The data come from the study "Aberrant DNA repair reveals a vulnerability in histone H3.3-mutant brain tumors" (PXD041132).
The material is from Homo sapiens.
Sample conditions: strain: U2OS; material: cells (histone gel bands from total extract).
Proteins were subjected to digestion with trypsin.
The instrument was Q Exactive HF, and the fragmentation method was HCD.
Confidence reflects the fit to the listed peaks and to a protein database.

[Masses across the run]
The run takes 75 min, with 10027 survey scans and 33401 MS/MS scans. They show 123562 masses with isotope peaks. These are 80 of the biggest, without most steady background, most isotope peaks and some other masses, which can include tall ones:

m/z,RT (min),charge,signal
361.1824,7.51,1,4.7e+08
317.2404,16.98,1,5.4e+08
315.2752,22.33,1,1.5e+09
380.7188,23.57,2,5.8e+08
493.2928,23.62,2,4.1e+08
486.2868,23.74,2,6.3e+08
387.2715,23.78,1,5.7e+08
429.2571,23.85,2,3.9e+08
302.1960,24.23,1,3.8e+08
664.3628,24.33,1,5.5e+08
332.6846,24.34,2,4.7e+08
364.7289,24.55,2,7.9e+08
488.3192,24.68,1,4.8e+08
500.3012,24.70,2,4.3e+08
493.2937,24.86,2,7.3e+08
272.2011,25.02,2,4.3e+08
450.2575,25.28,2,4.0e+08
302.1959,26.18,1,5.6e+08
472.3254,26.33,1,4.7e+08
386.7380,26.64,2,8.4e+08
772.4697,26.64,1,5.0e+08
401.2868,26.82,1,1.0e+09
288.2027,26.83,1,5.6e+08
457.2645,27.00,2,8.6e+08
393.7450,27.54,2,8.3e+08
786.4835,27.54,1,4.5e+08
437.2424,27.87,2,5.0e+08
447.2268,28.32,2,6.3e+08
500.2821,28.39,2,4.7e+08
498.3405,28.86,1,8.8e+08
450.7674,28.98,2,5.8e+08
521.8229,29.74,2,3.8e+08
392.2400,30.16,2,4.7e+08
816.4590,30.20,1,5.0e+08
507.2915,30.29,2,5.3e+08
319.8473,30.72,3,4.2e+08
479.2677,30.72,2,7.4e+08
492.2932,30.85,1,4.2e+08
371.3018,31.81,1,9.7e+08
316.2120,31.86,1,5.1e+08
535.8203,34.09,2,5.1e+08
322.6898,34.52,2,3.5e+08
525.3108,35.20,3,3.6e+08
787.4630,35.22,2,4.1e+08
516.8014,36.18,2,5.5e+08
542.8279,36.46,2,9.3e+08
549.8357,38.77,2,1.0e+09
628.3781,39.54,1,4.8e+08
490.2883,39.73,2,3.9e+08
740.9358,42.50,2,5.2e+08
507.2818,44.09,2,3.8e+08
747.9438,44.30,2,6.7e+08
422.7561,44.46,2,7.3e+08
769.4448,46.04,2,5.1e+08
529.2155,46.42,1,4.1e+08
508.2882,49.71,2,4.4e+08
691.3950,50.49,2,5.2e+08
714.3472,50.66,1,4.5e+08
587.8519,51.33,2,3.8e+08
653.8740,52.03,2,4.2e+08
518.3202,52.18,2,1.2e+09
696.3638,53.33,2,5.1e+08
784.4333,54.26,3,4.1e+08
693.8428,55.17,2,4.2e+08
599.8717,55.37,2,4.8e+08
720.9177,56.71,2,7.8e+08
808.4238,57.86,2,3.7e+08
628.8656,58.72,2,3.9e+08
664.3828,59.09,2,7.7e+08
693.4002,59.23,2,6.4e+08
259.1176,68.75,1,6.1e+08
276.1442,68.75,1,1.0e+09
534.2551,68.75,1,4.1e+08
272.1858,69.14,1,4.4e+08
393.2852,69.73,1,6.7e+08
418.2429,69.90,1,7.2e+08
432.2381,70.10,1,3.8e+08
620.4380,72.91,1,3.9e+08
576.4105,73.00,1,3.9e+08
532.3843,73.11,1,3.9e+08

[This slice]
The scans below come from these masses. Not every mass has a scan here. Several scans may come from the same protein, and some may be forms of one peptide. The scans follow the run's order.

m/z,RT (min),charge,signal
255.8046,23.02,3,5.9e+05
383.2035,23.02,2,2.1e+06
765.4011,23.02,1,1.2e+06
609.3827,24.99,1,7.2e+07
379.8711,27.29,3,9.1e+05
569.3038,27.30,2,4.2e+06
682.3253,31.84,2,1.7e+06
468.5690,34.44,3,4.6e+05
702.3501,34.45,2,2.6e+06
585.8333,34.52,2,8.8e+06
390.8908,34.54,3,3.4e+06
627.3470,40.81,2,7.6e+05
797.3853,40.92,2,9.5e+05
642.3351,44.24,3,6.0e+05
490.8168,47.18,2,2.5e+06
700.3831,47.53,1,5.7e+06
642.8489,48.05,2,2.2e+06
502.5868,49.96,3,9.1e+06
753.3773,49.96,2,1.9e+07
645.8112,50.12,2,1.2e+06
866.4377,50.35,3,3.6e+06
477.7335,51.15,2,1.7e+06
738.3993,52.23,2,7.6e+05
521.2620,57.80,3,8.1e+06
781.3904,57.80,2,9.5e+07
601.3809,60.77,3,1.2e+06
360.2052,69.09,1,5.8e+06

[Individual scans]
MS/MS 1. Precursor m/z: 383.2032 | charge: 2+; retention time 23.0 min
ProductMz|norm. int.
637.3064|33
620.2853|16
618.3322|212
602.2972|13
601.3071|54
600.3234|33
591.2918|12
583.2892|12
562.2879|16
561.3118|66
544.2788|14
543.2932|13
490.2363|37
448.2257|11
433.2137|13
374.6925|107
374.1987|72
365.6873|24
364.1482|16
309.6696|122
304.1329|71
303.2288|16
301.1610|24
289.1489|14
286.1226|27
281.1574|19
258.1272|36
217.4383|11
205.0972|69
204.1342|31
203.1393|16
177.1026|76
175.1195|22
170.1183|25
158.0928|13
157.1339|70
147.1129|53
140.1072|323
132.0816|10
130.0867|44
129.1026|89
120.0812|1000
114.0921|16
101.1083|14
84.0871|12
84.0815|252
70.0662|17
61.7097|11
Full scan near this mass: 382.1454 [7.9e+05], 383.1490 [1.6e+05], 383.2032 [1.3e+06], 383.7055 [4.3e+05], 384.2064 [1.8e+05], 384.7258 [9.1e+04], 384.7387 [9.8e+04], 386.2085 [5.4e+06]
ID: FGSRNGK (probable)
Marked peaks: 147.11 is y1, 204.13 is y2, 561.31 is y5, 281.16 is y5²⁺, 618.33 is y6, 309.67 is y6²⁺, 205.10 is b2, 448.23 is b4, 129.10 is y1-H2O, 130.09 is y1-NH3, 544.28 is y5-NH3, 600.32 is y6-H2O, 601.31 is y6-NH3, 177.10 is a2, 374.20 is prec-H2O²⁺, 374.69 is prec-NH3²⁺, 301.16 is GSR internal, 84.08 is K-NH3 immonium, 101.11 is K immonium, 120.08 is F immonium

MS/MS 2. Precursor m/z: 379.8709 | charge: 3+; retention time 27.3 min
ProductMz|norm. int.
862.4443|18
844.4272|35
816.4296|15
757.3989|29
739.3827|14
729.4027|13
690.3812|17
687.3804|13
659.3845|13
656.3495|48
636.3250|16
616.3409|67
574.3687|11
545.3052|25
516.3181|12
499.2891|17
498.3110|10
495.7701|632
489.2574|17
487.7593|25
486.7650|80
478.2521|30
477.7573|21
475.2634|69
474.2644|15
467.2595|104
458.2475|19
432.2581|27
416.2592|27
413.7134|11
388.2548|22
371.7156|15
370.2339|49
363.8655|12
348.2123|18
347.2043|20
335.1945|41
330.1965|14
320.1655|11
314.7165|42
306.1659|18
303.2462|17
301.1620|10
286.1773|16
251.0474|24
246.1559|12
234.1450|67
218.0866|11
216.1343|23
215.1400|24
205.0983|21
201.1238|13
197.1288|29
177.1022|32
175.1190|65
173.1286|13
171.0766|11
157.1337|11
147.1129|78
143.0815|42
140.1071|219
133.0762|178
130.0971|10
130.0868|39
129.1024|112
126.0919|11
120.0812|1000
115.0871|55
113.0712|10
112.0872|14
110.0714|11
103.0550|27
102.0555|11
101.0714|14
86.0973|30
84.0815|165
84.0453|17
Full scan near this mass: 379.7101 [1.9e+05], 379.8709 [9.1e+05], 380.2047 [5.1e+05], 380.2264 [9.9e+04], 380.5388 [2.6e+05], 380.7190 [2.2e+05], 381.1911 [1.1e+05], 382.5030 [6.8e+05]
Compared with scan 1, this peptide measures about 372.20 Da heavier. Recurring here: that scan's b2 and y1. Moved by the same mass, divided by the ion's charge: scan 1's y5²⁺ to 467.26 (y8²⁺ here), y6²⁺ to 495.77 (y9²⁺ here).
ID: FGSRNGK[+56.0262]TSK (probable)
Marked peaks: 147.11 is y1, 234.15 is y2, 335.19 is y3, 690.38 is y6, 467.26 is y8²⁺, 495.77 is y9²⁺, 205.10 is b2, 129.10 is y1-H2O, 130.09 is y1-NH3, 216.13 is y2-H2O, 486.77 is y9-H2O²⁺, 177.10 is a2, 286.18 is K[+56.0262]T internal, 301.16 is GSR internal, 84.08 is K-NH3 immonium, 112.09 is R-NH3 immonium, 120.08 is F immonium

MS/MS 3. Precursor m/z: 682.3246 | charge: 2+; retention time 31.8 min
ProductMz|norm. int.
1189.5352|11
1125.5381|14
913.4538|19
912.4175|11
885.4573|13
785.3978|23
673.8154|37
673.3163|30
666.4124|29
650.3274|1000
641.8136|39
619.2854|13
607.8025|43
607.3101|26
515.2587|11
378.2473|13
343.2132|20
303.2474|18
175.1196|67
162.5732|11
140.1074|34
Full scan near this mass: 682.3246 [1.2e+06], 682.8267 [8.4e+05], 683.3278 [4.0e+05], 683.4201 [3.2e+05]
ID: K[+56.0262]WREEQM[+15.9949]ER (outside chance)
Marked peaks: 175.12 is y1, 785.40 is b5, 913.45 is b6, 1189.54 is b8, 515.26 is y4-CH4SO, 1125.54 is b8-CH4SO, 343.21 is a2, 885.46 is a6, 650.33 is prec-CH4SO²⁺, 673.32 is prec-H2O²⁺, 673.82 is prec-NH3²⁺

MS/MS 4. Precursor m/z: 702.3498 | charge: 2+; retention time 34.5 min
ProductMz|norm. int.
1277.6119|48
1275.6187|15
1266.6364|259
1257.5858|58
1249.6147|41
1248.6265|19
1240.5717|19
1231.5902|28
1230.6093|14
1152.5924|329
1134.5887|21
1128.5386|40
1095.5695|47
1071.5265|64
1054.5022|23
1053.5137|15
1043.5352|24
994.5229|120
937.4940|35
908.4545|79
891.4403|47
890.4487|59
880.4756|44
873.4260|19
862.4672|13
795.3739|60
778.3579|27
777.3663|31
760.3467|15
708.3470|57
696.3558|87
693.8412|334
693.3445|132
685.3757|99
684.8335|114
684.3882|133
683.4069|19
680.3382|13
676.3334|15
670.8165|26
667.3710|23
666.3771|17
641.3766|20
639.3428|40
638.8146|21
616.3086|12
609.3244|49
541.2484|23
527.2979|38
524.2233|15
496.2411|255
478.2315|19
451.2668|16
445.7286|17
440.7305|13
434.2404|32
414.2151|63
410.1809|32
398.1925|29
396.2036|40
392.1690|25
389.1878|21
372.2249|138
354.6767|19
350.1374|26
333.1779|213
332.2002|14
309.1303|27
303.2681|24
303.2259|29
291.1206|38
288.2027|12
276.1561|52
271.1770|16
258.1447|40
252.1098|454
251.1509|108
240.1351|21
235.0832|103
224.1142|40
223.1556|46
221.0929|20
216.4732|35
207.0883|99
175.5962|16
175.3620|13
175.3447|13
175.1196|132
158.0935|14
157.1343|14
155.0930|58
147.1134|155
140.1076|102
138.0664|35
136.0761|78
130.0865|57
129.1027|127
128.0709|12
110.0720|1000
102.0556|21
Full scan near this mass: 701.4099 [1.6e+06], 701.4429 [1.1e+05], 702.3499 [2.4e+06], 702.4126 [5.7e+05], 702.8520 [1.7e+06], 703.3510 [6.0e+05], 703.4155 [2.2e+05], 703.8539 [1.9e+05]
ID: HNGTGGK[+56.0262]SIYGEK (probable)
Marked peaks: 147.11 is y1, 276.16 is y2, 333.18 is y3, 496.24 is y4, 609.32 is y5, 696.36 is y6, 880.48 is y7, 937.49 is y8, 994.52 is y9, 1095.57 is y10, 1152.59 is y11, 1266.64 is y12, 252.11 is b2, 309.13 is b3, 410.18 is b4, 524.22 is b6, 708.35 is b7, 354.68 is b7²⁺, 795.37 is b8, 398.19 is b8²⁺, 908.45 is b9, 1071.53 is b10, 1128.54 is b11, 1257.59 is b12, 129.10 is y1-H2O, 130.09 is y1-NH3, 258.14 is y2-H2O, 478.23 is y4-H2O, 862.47 is y7-H2O, 1134.59 is y11-H2O, 1248.63 is y12-H2O, 1249.61 is y12-NH3, 235.08 is b2-NH3, 291.12 is b3-H2O, 392.17 is b4-H2O, 777.37 is b8-H2O, 778.36 is b8-NH3, 389.19 is b8-H2O²⁺, 890.45 is b9-H2O, 891.44 is b9-NH3, 445.73 is b9-H2O²⁺, 1053.51 is b10-H2O, 1054.50 is b10-NH3, 1240.57 is b12-NH3, 224.11 is a2, 1043.54 is a10, 693.34 is prec-H2O²⁺, 693.84 is prec-NH3²⁺, 221.09 is YG internal, 350.14 is YGE internal, 102.06 is E immonium, 110.07 is H immonium, 136.08 is Y immonium

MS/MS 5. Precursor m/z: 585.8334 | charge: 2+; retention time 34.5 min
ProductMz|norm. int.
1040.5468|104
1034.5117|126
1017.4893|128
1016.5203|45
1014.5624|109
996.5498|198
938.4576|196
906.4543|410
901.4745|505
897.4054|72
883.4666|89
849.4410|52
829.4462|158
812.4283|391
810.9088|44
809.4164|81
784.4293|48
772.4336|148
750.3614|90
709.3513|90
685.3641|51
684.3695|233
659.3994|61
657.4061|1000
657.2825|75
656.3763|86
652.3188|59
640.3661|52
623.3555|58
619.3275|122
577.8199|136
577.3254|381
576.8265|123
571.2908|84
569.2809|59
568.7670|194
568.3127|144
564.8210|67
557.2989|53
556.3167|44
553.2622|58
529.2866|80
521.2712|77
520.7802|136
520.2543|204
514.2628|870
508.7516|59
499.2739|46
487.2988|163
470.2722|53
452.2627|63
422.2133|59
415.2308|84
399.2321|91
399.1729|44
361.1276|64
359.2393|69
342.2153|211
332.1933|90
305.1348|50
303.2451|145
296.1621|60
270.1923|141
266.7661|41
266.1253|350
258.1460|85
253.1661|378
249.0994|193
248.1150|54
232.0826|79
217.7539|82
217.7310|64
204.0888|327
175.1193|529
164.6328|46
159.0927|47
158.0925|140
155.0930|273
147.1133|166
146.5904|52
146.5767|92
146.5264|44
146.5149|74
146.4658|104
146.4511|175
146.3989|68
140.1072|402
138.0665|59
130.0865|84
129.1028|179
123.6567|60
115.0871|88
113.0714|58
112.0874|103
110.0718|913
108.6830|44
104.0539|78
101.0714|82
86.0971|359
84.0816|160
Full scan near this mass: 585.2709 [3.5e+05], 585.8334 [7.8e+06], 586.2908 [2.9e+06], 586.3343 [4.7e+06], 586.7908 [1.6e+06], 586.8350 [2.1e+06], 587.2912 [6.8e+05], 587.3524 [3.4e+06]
ID: LREDGIQK[+56.0262]R (probable)
Marked peaks: 175.12 is y1, 359.24 is y2, 487.30 is y3, 657.41 is y5, 772.43 is y6, 901.47 is y7, 529.29 is y8²⁺, 270.19 is b2, 399.23 is b3, 514.26 is b4, 684.37 is b6, 812.43 is b7, 996.55 is b8, 158.09 is y1-NH3, 342.22 is y2-NH3, 470.27 is y3-NH3, 883.47 is y7-H2O, 1040.55 is y8-NH3, 520.78 is y8-NH3²⁺, 253.17 is b2-NH3, 656.38 is a6, 784.43 is a7, 576.83 is prec-H2O²⁺, 577.33 is prec-NH3²⁺, 86.10 is L/I immonium, 101.07 is Q immonium, 112.09 is R-NH3 immonium

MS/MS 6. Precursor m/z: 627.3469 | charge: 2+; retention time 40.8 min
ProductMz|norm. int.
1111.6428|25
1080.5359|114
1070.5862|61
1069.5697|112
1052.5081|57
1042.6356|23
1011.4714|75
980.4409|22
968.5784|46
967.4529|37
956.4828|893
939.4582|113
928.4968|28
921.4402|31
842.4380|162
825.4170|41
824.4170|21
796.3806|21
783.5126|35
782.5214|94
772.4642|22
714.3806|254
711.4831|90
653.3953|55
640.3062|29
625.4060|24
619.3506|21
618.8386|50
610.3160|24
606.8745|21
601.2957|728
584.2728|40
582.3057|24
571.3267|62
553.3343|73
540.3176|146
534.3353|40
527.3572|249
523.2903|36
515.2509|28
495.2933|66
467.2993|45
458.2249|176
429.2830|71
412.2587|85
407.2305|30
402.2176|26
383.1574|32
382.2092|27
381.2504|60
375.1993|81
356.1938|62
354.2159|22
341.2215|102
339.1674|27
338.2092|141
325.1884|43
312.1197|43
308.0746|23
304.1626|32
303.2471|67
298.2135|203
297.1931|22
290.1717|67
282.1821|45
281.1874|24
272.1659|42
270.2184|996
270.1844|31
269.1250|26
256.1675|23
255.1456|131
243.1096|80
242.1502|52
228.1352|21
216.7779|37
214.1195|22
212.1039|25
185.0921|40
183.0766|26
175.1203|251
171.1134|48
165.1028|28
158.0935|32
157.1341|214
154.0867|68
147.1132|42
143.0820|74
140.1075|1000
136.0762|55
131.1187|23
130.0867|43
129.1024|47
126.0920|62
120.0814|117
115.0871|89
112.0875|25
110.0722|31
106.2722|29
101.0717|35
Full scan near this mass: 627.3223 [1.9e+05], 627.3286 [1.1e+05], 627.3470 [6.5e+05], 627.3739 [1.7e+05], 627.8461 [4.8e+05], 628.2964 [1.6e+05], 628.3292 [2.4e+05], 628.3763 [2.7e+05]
ID: K[+56.0262]INQLPEAER (probable)
Marked peaks: 175.12 is y1, 304.16 is y2, 375.20 is y3, 601.30 is y5, 714.38 is y6, 842.44 is y7, 956.48 is y8, 1069.57 is y9, 298.21 is b2, 412.26 is b3, 540.32 is b4, 653.40 is b5, 158.09 is y1-NH3, 584.27 is y5-NH3, 825.42 is y7-NH3, 939.46 is y8-NH3, 281.19 is b2-NH3, 523.29 is b4-NH3, 157.13 is a1, 270.22 is a2, 625.41 is a5, 618.84 is prec-NH3²⁺, 228.14 is IN internal, 242.15 is QL internal, 243.11 is NQ internal, 356.19 is INQ internal, 101.07 is Q immonium, 112.09 is R-NH3 immonium

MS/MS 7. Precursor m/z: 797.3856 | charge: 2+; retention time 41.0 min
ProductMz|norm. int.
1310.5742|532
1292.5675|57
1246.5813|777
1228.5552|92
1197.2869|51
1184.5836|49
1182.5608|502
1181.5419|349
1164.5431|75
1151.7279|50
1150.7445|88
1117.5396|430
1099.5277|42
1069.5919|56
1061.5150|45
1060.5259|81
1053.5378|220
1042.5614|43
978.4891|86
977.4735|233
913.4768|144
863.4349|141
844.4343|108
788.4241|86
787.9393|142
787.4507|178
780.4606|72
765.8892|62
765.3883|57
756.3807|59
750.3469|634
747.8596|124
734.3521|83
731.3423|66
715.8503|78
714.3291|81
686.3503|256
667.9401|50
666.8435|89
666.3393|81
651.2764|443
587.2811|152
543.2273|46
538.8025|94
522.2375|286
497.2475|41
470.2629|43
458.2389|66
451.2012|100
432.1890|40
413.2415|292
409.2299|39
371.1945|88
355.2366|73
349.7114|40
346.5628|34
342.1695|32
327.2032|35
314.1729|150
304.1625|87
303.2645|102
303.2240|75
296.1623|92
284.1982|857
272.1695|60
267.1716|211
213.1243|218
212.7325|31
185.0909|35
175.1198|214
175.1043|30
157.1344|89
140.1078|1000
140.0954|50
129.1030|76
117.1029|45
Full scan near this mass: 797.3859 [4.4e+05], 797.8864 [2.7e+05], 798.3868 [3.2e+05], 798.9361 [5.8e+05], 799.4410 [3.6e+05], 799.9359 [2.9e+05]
ID: VK[+72.0211]EGMNIVEAM[+15.9949]ER (favoured)
Marked peaks: 175.12 is y1, 304.16 is y2, 451.20 is y3, 522.24 is y4, 651.28 is y5, 750.35 is y6, 863.43 is y7, 977.47 is y8, 747.86 is y12²⁺, 731.34 is b6, 844.43 is b7, 458.24 is y4-CH4SO, 587.28 is y5-CH4SO, 686.35 is y6-CH4SO, 913.48 is y8-CH4SO, 715.85 is y12-CH4SO²⁺, 765.39 is prec-CH4SO²⁺, 327.20 is NIV internal, 413.24 is IVEA internal, 765.89 is prec-CH4SO²⁺ isotope

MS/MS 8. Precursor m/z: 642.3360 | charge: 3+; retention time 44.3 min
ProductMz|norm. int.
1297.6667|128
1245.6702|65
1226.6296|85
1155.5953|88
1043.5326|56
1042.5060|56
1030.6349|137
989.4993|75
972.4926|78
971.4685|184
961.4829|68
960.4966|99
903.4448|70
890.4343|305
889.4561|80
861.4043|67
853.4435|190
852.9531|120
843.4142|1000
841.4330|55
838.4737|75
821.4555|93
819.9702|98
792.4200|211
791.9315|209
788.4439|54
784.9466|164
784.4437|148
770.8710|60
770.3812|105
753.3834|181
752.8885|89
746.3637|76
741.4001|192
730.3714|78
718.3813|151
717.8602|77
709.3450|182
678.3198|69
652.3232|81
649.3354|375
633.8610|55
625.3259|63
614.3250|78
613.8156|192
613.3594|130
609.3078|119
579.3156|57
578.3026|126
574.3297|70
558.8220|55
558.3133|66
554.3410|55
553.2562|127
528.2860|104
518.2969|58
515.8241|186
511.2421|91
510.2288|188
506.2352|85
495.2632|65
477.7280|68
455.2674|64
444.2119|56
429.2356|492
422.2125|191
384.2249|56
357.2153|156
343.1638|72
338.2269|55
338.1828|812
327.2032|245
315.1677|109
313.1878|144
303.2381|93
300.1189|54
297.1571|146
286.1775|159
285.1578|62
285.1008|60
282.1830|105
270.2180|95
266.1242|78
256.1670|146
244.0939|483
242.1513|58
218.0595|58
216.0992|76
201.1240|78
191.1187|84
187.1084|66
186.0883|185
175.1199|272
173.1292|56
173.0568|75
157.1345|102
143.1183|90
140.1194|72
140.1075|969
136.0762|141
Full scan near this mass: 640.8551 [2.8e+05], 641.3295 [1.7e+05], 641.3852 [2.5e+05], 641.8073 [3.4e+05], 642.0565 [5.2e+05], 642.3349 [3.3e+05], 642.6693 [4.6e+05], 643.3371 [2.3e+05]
ID: GDAVTK[+56.0262]AAK[+56.0262]QPHVGDYR (probable)
Marked peaks: 175.12 is y1, 338.18 is y2, 510.23 is y4, 609.31 is y5, 746.36 is y6, 843.41 is y7, 422.21 is y7²⁺, 971.47 is y8, 1155.60 is y9, 578.30 is y9²⁺, 1226.63 is y10, 613.82 is y10²⁺, 1297.67 is y11, 649.34 is y11²⁺, 741.40 is y12²⁺, 791.93 is y13²⁺, 173.06 is b2, 244.09 is b3, 343.16 is b4, 444.21 is b5, 477.73 is y8-NH3²⁺, 753.38 is b8-NH3, 216.10 is a3, 315.17 is a4, 327.20 is K[+56.0262]AA internal, 357.22 is TK[+56.0262]A internal, 384.22 is AK[+56.0262]Q internal, 506.24 is PHVGD internal, 136.08 is Y immonium

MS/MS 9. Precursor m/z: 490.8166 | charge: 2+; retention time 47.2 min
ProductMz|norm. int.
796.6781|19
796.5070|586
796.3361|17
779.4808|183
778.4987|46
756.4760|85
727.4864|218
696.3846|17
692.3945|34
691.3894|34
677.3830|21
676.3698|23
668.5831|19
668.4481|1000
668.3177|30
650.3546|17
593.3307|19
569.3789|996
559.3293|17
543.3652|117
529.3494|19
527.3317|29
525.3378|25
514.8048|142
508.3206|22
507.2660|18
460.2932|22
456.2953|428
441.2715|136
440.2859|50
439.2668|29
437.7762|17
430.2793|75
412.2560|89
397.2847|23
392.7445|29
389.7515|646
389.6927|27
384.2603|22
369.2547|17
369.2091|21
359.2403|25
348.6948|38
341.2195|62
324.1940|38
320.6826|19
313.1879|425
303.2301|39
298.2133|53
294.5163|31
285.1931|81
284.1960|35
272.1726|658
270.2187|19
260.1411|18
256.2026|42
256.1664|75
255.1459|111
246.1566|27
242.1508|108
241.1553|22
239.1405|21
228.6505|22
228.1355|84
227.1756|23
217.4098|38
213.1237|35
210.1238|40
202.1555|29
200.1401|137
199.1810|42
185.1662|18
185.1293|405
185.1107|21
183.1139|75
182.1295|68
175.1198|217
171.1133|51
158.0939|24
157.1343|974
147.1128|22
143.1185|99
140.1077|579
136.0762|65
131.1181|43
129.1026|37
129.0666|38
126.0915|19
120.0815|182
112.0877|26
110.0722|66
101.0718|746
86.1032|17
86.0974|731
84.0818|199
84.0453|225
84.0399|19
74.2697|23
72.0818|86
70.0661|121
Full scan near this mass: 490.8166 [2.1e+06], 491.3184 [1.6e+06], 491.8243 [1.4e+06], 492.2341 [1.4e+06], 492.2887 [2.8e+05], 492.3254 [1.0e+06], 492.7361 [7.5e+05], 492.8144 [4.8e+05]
ID: ALQVLK[+56.0262]PR (probable)
Marked peaks: 175.12 is y1, 272.17 is y2, 456.30 is y3, 569.38 is y4, 285.19 is y4²⁺, 668.45 is y5, 796.51 is y6, 185.13 is b2, 313.19 is b3, 412.26 is b4, 525.34 is b5, 158.09 is y1-NH3, 255.15 is y2-NH3, 439.27 is y3-NH3, 779.48 is y6-NH3, 157.13 is a2, 384.26 is a4, 200.14 is QV-CO internal, 228.14 is QV internal, 242.15 is LQ internal, 270.22 is LK[+56.0262]-CO internal, 298.21 is LK[+56.0262] internal, 341.22 is LQV internal, 397.28 is VLK[+56.0262] internal, 70.07 is P immonium, 72.08 is V immonium, 84.05 is Q-NH3 immonium, 86.10 is L/I immonium, 101.07 is Q immonium, 112.09 is R-NH3 immonium

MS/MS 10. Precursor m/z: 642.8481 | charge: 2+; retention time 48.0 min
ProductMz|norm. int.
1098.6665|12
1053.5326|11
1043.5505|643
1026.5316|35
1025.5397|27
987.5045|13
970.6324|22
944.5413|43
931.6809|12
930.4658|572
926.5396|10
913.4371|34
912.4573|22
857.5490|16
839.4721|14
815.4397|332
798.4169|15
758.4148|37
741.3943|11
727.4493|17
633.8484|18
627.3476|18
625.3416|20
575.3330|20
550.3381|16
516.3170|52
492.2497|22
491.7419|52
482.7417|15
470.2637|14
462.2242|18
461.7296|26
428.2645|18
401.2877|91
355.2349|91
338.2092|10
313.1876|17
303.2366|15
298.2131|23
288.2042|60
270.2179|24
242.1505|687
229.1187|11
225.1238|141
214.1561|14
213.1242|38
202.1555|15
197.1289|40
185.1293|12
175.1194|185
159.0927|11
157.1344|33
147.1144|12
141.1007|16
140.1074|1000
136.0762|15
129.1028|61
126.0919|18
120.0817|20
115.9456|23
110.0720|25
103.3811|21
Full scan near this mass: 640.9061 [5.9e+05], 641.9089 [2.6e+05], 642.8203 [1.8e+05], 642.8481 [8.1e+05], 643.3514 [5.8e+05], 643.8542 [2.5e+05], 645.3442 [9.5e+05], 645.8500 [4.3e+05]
ID: GK[+56.0262]LDGNQDLIR (probable)
Marked peaks: 175.12 is y1, 288.20 is y2, 401.29 is y3, 516.32 is y4, 758.41 is y6, 815.44 is y7, 930.47 is y8, 1043.55 is y9, 242.15 is b2, 355.23 is b3, 470.26 is b4, 627.35 is y5-NH3, 741.39 is y6-NH3, 798.42 is y7-NH3, 912.46 is y8-H2O, 913.44 is y8-NH3, 1025.54 is y9-H2O, 1026.53 is y9-NH3, 225.12 is b2-NH3, 338.21 is b3-NH3, 214.16 is a2, 633.85 is prec-H2O²⁺, 229.12 is LD internal, 270.22 is K[+56.0262]L-CO internal, 298.21 is K[+56.0262]L internal

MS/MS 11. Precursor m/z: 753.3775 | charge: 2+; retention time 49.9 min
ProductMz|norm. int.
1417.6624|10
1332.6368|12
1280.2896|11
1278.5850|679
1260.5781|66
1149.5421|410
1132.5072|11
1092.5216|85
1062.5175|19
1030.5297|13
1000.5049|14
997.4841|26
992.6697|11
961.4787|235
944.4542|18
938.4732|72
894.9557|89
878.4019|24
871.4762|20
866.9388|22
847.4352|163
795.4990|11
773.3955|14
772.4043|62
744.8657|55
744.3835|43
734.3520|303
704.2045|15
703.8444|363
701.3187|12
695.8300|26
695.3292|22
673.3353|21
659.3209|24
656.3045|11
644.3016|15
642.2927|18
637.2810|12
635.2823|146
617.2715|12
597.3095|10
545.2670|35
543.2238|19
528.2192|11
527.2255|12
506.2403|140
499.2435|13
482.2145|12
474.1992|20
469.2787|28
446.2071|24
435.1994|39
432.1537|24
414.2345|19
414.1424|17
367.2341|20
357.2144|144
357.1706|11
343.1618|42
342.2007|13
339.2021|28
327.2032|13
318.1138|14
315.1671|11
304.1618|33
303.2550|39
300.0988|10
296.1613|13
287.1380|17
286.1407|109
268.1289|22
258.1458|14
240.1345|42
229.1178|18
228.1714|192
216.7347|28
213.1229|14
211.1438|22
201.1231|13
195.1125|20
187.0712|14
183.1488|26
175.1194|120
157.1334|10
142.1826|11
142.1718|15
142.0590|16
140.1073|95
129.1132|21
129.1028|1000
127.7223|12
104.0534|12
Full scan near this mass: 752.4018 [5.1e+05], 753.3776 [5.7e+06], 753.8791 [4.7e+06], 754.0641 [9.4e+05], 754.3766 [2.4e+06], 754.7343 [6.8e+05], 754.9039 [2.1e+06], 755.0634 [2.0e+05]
ID: VKEGMNIVEAMER (secure)
Marked peaks: 175.12 is y1, 304.16 is y2, 435.20 is y3, 506.24 is y4, 635.28 is y5, 734.35 is y6, 847.44 is y7, 961.48 is y8, 1092.52 is y9, 1149.54 is y10, 1278.59 is y11, 703.84 is y12²⁺, 228.17 is b2, 357.21 is b3, 414.23 is b4, 659.32 is b6, 772.40 is b7, 871.48 is b8, 287.14 is y2-NH3, 617.27 is y5-H2O, 944.45 is y8-NH3, 1132.51 is y10-NH3, 1260.58 is y11-H2O, 695.33 is y12-NH3²⁺, 211.14 is b2-NH3, 339.20 is b3-H2O, 642.29 is b6-NH3, 744.87 is prec-NH3²⁺, 187.07 is EG internal, 201.12 is VE-CO internal, 229.12 is VE internal, 240.13 is KE-H2O internal, 258.15 is KE internal, 315.17 is KEG internal, 318.11 is EGM internal, 327.20 is NIV internal, 342.20 is IVE internal, 432.15 is EGMN internal, 446.21 is KEGM internal, 104.05 is M immonium, 129.11 is R immonium, 695.83 is y12-NH3²⁺ isotope

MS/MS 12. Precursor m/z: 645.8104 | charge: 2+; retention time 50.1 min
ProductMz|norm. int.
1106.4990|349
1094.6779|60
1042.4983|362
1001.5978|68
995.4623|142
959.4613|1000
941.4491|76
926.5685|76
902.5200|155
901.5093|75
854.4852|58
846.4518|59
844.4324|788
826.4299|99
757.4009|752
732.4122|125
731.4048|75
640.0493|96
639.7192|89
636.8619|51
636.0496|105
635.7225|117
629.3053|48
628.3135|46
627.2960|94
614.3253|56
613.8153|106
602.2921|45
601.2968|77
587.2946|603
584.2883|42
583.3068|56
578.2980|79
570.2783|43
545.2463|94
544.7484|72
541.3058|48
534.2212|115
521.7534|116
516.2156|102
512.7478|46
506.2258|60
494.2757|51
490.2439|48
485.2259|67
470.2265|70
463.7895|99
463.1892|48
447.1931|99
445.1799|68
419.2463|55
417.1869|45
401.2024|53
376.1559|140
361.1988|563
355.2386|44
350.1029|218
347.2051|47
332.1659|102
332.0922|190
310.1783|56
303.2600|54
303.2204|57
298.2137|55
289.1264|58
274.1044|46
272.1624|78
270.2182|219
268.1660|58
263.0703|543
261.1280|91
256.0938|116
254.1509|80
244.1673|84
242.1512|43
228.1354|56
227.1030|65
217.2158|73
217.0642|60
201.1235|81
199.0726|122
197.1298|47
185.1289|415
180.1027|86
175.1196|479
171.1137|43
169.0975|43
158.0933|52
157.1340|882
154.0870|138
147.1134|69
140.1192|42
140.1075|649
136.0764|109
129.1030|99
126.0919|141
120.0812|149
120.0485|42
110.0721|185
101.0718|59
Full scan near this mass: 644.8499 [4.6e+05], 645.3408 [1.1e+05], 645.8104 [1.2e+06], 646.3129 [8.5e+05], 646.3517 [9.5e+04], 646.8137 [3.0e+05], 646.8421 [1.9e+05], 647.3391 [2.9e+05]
ID: ALM[+15.9949]DSLGPEWR (secure)
Marked peaks: 175.12 is y1, 361.20 is y2, 490.24 is y3, 587.29 is y4, 757.40 is y6, 844.43 is y7, 959.46 is y8, 1106.50 is y9, 185.13 is b2, 332.17 is b3, 447.19 is b4, 534.22 is b5, 158.09 is y1-NH3, 627.30 is y5-NH3, 826.43 is y7-H2O, 941.45 is y8-H2O, 1042.50 is y9-CH4SO, 544.75 is y9-H2O²⁺, 268.17 is b3-CH4SO, 470.23 is b5-CH4SO, 516.22 is b5-H2O, 583.31 is b6-CH4SO, 629.31 is b6-H2O, 157.13 is a2, 506.23 is a5, 613.82 is prec-CH4SO²⁺, 171.11 is LG internal, 201.12 is SL internal, 227.10 is PE internal, 261.13 is LM[+15.9949] internal, 263.07 is M[+15.9949]D internal, 332.09 is M[+15.9949]DS-H2O internal, 350.10 is M[+15.9949]DS internal, 376.16 is LM[+15.9949]D internal, 463.19 is LM[+15.9949]DS internal, 545.25 is y9-H2O²⁺ isotope

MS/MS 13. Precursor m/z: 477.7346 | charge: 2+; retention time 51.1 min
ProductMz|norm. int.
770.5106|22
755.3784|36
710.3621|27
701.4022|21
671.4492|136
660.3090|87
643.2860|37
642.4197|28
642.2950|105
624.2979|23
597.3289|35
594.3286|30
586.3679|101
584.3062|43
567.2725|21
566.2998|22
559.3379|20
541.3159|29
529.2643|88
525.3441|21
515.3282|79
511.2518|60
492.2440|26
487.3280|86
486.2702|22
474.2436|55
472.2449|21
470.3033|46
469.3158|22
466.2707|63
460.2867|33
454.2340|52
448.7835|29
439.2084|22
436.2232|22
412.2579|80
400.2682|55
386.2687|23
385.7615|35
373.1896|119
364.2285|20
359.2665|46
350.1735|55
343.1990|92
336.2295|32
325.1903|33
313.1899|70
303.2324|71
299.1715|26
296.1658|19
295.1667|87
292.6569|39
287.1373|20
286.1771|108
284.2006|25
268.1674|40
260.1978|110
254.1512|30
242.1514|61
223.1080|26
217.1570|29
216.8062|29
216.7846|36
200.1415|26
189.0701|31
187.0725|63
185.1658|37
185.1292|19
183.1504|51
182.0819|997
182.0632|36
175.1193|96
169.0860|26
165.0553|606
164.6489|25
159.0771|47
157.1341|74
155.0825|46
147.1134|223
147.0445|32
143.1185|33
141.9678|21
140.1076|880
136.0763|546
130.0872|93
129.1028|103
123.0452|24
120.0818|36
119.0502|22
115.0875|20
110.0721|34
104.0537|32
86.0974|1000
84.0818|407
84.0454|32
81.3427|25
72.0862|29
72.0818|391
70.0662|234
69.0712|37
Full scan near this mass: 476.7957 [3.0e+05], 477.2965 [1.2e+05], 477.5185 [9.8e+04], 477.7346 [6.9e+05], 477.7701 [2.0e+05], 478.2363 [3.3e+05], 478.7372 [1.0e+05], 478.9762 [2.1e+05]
ID: GETK[+56.0262]GMIY (probable)
Marked peaks: 182.08 is y1, 295.17 is y2, 187.07 is b2, 472.24 is b4, 529.26 is b5, 660.31 is b6, 454.23 is b4-H2O, 511.25 is b5-H2O, 642.30 is b6-H2O, 755.38 is b7-H2O, 159.08 is a2, 325.19 is TK[+56.0262]G-H2O internal, 343.20 is TK[+56.0262]G internal, 373.19 is K[+56.0262]GM internal, 474.24 is TK[+56.0262]GM internal, 84.05 is E-H2O immonium, 86.10 is L/I immonium, 104.05 is M immonium, 136.08 is Y immonium

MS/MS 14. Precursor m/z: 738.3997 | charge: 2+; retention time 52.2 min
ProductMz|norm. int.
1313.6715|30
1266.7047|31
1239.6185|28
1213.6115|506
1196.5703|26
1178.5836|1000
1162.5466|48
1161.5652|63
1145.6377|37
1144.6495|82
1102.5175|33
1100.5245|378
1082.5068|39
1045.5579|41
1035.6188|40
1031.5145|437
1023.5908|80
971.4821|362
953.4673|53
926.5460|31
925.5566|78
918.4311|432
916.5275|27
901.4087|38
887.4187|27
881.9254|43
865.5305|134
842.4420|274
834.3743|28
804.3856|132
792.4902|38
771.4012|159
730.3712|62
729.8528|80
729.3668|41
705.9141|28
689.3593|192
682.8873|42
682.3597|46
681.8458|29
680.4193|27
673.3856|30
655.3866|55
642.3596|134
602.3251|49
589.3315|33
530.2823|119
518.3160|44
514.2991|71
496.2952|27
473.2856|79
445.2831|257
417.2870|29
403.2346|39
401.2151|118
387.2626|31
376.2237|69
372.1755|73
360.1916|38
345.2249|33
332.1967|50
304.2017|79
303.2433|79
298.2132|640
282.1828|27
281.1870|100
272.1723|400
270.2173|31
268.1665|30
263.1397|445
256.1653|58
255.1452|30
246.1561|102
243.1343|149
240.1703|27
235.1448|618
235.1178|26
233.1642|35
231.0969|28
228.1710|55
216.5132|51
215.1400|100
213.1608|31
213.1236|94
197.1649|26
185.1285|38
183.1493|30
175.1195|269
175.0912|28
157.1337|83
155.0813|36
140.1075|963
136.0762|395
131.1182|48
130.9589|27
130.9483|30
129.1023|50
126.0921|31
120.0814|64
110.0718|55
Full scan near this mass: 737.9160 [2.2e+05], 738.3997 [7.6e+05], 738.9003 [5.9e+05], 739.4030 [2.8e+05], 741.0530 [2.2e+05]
ID: LK[+56.0262]FLNDSEQVAR (probable)
Marked peaks: 175.12 is y1, 246.16 is y2, 345.22 is y3, 473.29 is y4, 602.33 is y5, 689.36 is y6, 804.39 is y7, 918.43 is y8, 1031.51 is y9, 1178.58 is y10, 298.21 is b2, 445.28 is b3, 901.41 is y8-NH3, 1161.57 is y10-NH3, 281.19 is b2-NH3, 655.39 is b5-NH3, 1213.61 is b10-NH3, 270.22 is a2, 417.29 is a3, 120.08 is F immonium

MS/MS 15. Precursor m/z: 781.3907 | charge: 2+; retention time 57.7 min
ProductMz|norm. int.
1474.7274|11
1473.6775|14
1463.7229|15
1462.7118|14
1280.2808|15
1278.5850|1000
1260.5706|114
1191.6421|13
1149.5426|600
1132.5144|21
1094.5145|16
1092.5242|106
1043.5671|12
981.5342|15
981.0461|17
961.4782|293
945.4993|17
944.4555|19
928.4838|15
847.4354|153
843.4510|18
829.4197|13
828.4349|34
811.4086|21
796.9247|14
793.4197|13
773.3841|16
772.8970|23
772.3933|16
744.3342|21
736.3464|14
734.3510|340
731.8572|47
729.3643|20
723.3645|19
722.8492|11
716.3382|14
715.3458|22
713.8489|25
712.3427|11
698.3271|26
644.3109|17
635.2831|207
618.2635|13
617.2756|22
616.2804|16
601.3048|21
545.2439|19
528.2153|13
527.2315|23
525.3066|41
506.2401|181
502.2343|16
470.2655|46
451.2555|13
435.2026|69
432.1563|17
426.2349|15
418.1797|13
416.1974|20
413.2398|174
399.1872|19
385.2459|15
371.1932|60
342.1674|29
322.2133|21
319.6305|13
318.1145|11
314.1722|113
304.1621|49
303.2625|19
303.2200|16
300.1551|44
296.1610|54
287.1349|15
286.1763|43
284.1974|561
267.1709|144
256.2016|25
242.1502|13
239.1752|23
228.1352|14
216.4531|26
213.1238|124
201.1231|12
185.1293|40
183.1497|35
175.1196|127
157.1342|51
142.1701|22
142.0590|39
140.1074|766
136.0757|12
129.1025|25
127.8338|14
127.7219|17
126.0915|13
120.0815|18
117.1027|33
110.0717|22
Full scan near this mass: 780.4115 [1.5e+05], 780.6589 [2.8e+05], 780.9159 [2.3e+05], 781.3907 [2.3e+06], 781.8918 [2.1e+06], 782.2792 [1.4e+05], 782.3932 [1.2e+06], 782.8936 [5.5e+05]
Relative to scan 11, the neutral mass is about 56.03 Da heavier. The peaks in common include scan 11's y4, y5, y6, y7, y8, y9, y10 and y11. Shifted by that mass: that scan's b2 to 284.20, b3 to 413.24, b4 to 470.27, b6 to 715.35, b7 to 828.43.
ID: VK[+56.0262]EGMNIVEAMER (probable)
Marked peaks: 175.12 is y1, 304.16 is y2, 435.20 is y3, 506.24 is y4, 635.28 is y5, 734.35 is y6, 847.44 is y7, 961.48 is y8, 1092.52 is y9, 1149.54 is y10, 1278.59 is y11, 1462.71 is y12, 731.86 is y12²⁺, 284.20 is b2, 413.24 is b3, 470.27 is b4, 601.30 is b5, 715.35 is b6, 828.43 is b7, 287.13 is y2-NH3, 418.18 is y3-NH3, 617.28 is y5-H2O, 716.34 is y6-H2O, 829.42 is y7-H2O, 944.46 is y8-NH3, 1132.51 is y10-NH3, 1260.57 is y11-H2O, 722.85 is y12-H2O²⁺, 267.17 is b2-NH3, 811.41 is b7-NH3, 256.20 is a2, 385.25 is a3, 772.39 is prec-H2O²⁺, 228.14 is NI internal, 286.18 is K[+56.0262]E-CO internal, 296.16 is K[+56.0262]E-H2O internal, 300.16 is VEA internal, 314.17 is K[+56.0262]E internal, 318.11 is EGM internal, 371.19 is K[+56.0262]EG internal, 416.20 is GMNI internal, 432.16 is EGMN internal, 502.23 is K[+56.0262]EGM internal, 772.90 is prec-H2O²⁺ isotope, 1463.72 is y12 isotope

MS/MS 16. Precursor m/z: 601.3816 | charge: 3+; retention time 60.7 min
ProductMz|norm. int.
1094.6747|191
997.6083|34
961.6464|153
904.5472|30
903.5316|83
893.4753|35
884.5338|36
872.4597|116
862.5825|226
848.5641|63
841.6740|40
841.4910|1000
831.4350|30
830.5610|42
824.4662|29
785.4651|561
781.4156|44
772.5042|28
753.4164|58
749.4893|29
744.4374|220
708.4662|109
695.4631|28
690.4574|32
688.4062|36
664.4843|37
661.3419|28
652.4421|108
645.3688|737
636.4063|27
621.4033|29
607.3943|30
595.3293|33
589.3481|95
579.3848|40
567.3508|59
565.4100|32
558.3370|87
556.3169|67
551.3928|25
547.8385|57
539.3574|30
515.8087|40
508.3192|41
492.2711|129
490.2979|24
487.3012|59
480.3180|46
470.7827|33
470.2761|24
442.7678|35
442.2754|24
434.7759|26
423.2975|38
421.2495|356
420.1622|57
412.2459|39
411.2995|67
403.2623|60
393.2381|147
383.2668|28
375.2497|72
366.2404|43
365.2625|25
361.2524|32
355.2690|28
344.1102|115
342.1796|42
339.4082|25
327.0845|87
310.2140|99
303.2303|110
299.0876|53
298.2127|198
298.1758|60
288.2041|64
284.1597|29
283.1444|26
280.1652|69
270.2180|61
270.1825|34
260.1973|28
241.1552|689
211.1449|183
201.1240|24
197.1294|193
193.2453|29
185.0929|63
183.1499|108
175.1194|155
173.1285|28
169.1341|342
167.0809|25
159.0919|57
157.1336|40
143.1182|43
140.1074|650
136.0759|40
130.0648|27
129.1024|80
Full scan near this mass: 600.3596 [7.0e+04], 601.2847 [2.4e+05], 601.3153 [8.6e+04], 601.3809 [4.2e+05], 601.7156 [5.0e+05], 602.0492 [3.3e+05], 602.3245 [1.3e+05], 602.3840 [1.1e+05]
ID: LKLPSIPLVPVSAQK[+56.0262]R (probable)
Marked peaks: 175.12 is y1, 487.30 is y3, 558.34 is y4, 645.37 is y5, 744.44 is y6, 841.49 is y7, 421.25 is y7²⁺, 470.78 is y8²⁺, 355.27 is b3, 539.36 is b5, 270.18 is b5²⁺, 652.44 is b6, 749.49 is b7, 375.25 is b7²⁺, 862.58 is b8, 961.65 is b9, 579.38 is b11²⁺, 470.28 is y3-NH3, 824.47 is y7-NH3, 412.25 is y7-H2O²⁺, 169.13 is b3-H2O²⁺, 366.24 is b7-H2O²⁺, 280.17 is LPS-H2O internal, 284.16 is PVS internal, 298.18 is LPS internal, 310.21 is PLV internal, 423.30 is IPLV internal

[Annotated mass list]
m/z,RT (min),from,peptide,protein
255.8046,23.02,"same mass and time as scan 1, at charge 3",FGSRNGK,PPIA
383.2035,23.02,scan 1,FGSRNGK,PPIA
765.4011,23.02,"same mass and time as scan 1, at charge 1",FGSRNGK,PPIA
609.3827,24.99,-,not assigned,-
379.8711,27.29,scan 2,FGSRNGK[+56.0262]TSK,PPIA
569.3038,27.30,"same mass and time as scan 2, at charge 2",FGSRNGK[+56.0262]TSK,PPIA
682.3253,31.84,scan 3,K[+56.0262]WREEQM[+15.9949]ER (only a guess),"CLTA, if the peptide is right"
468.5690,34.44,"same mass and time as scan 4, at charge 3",HNGTGGK[+56.0262]SIYGEK,PPIA
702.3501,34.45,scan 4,HNGTGGK[+56.0262]SIYGEK,PPIA
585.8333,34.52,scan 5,LREDGIQK[+56.0262]R,AIP
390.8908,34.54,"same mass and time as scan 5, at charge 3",LREDGIQK[+56.0262]R,AIP
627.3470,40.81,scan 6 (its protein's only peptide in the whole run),K[+56.0262]INQLPEAER,TMEM126A (rests on one peptide)
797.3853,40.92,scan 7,VK[+72.0211]EGMNIVEAM[+15.9949]ER (uncertain),"PPIA, if the peptide is right"
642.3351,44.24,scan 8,GDAVTK[+56.0262]AAK[+56.0262]QPHVGDYR,PSME1
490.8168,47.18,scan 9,ALQVLK[+56.0262]PR,GDE1
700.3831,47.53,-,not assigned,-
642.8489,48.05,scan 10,GK[+56.0262]LDGNQDLIR,IDH2
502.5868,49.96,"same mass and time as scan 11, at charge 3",VKEGMNIVEAMER,PPIA
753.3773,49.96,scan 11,VKEGMNIVEAMER,PPIA
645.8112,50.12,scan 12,ALM[+15.9949]DSLGPEWR,TOMM34
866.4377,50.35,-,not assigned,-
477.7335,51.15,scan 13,GETK[+56.0262]GMIY,PSME1
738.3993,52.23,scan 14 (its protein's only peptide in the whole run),LK[+56.0262]FLNDSEQVAR,TMUB1 (rests on one peptide)
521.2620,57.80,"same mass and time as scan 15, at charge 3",VK[+56.0262]EGMNIVEAMER,PPIA
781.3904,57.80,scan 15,VK[+56.0262]EGMNIVEAMER,PPIA
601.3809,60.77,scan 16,LKLPSIPLVPVSAQK[+56.0262]R,TOMM34
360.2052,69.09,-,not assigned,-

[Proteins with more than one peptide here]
- Scans 1, 2, 4, 11 and 15: 4 peptides of Peptidyl-prolyl cis-trans isomerase A (PPIA, P62937). These scans cover residues 70-82 and 132-154 of its 165 residues. Scan 7 may belong here too.
- Scans 8 and 13: 2 peptides of Proteasome activator complex subunit 1 (PSME1, Q06323). These scans cover residues 182-198 and 242-249 of its 249 residues.
- Scans 12 and 16: 2 peptides of Mitochondrial import receptor subunit TOM34 (TOMM34, Q15785). These scans cover residues 131-157 of its 309 residues.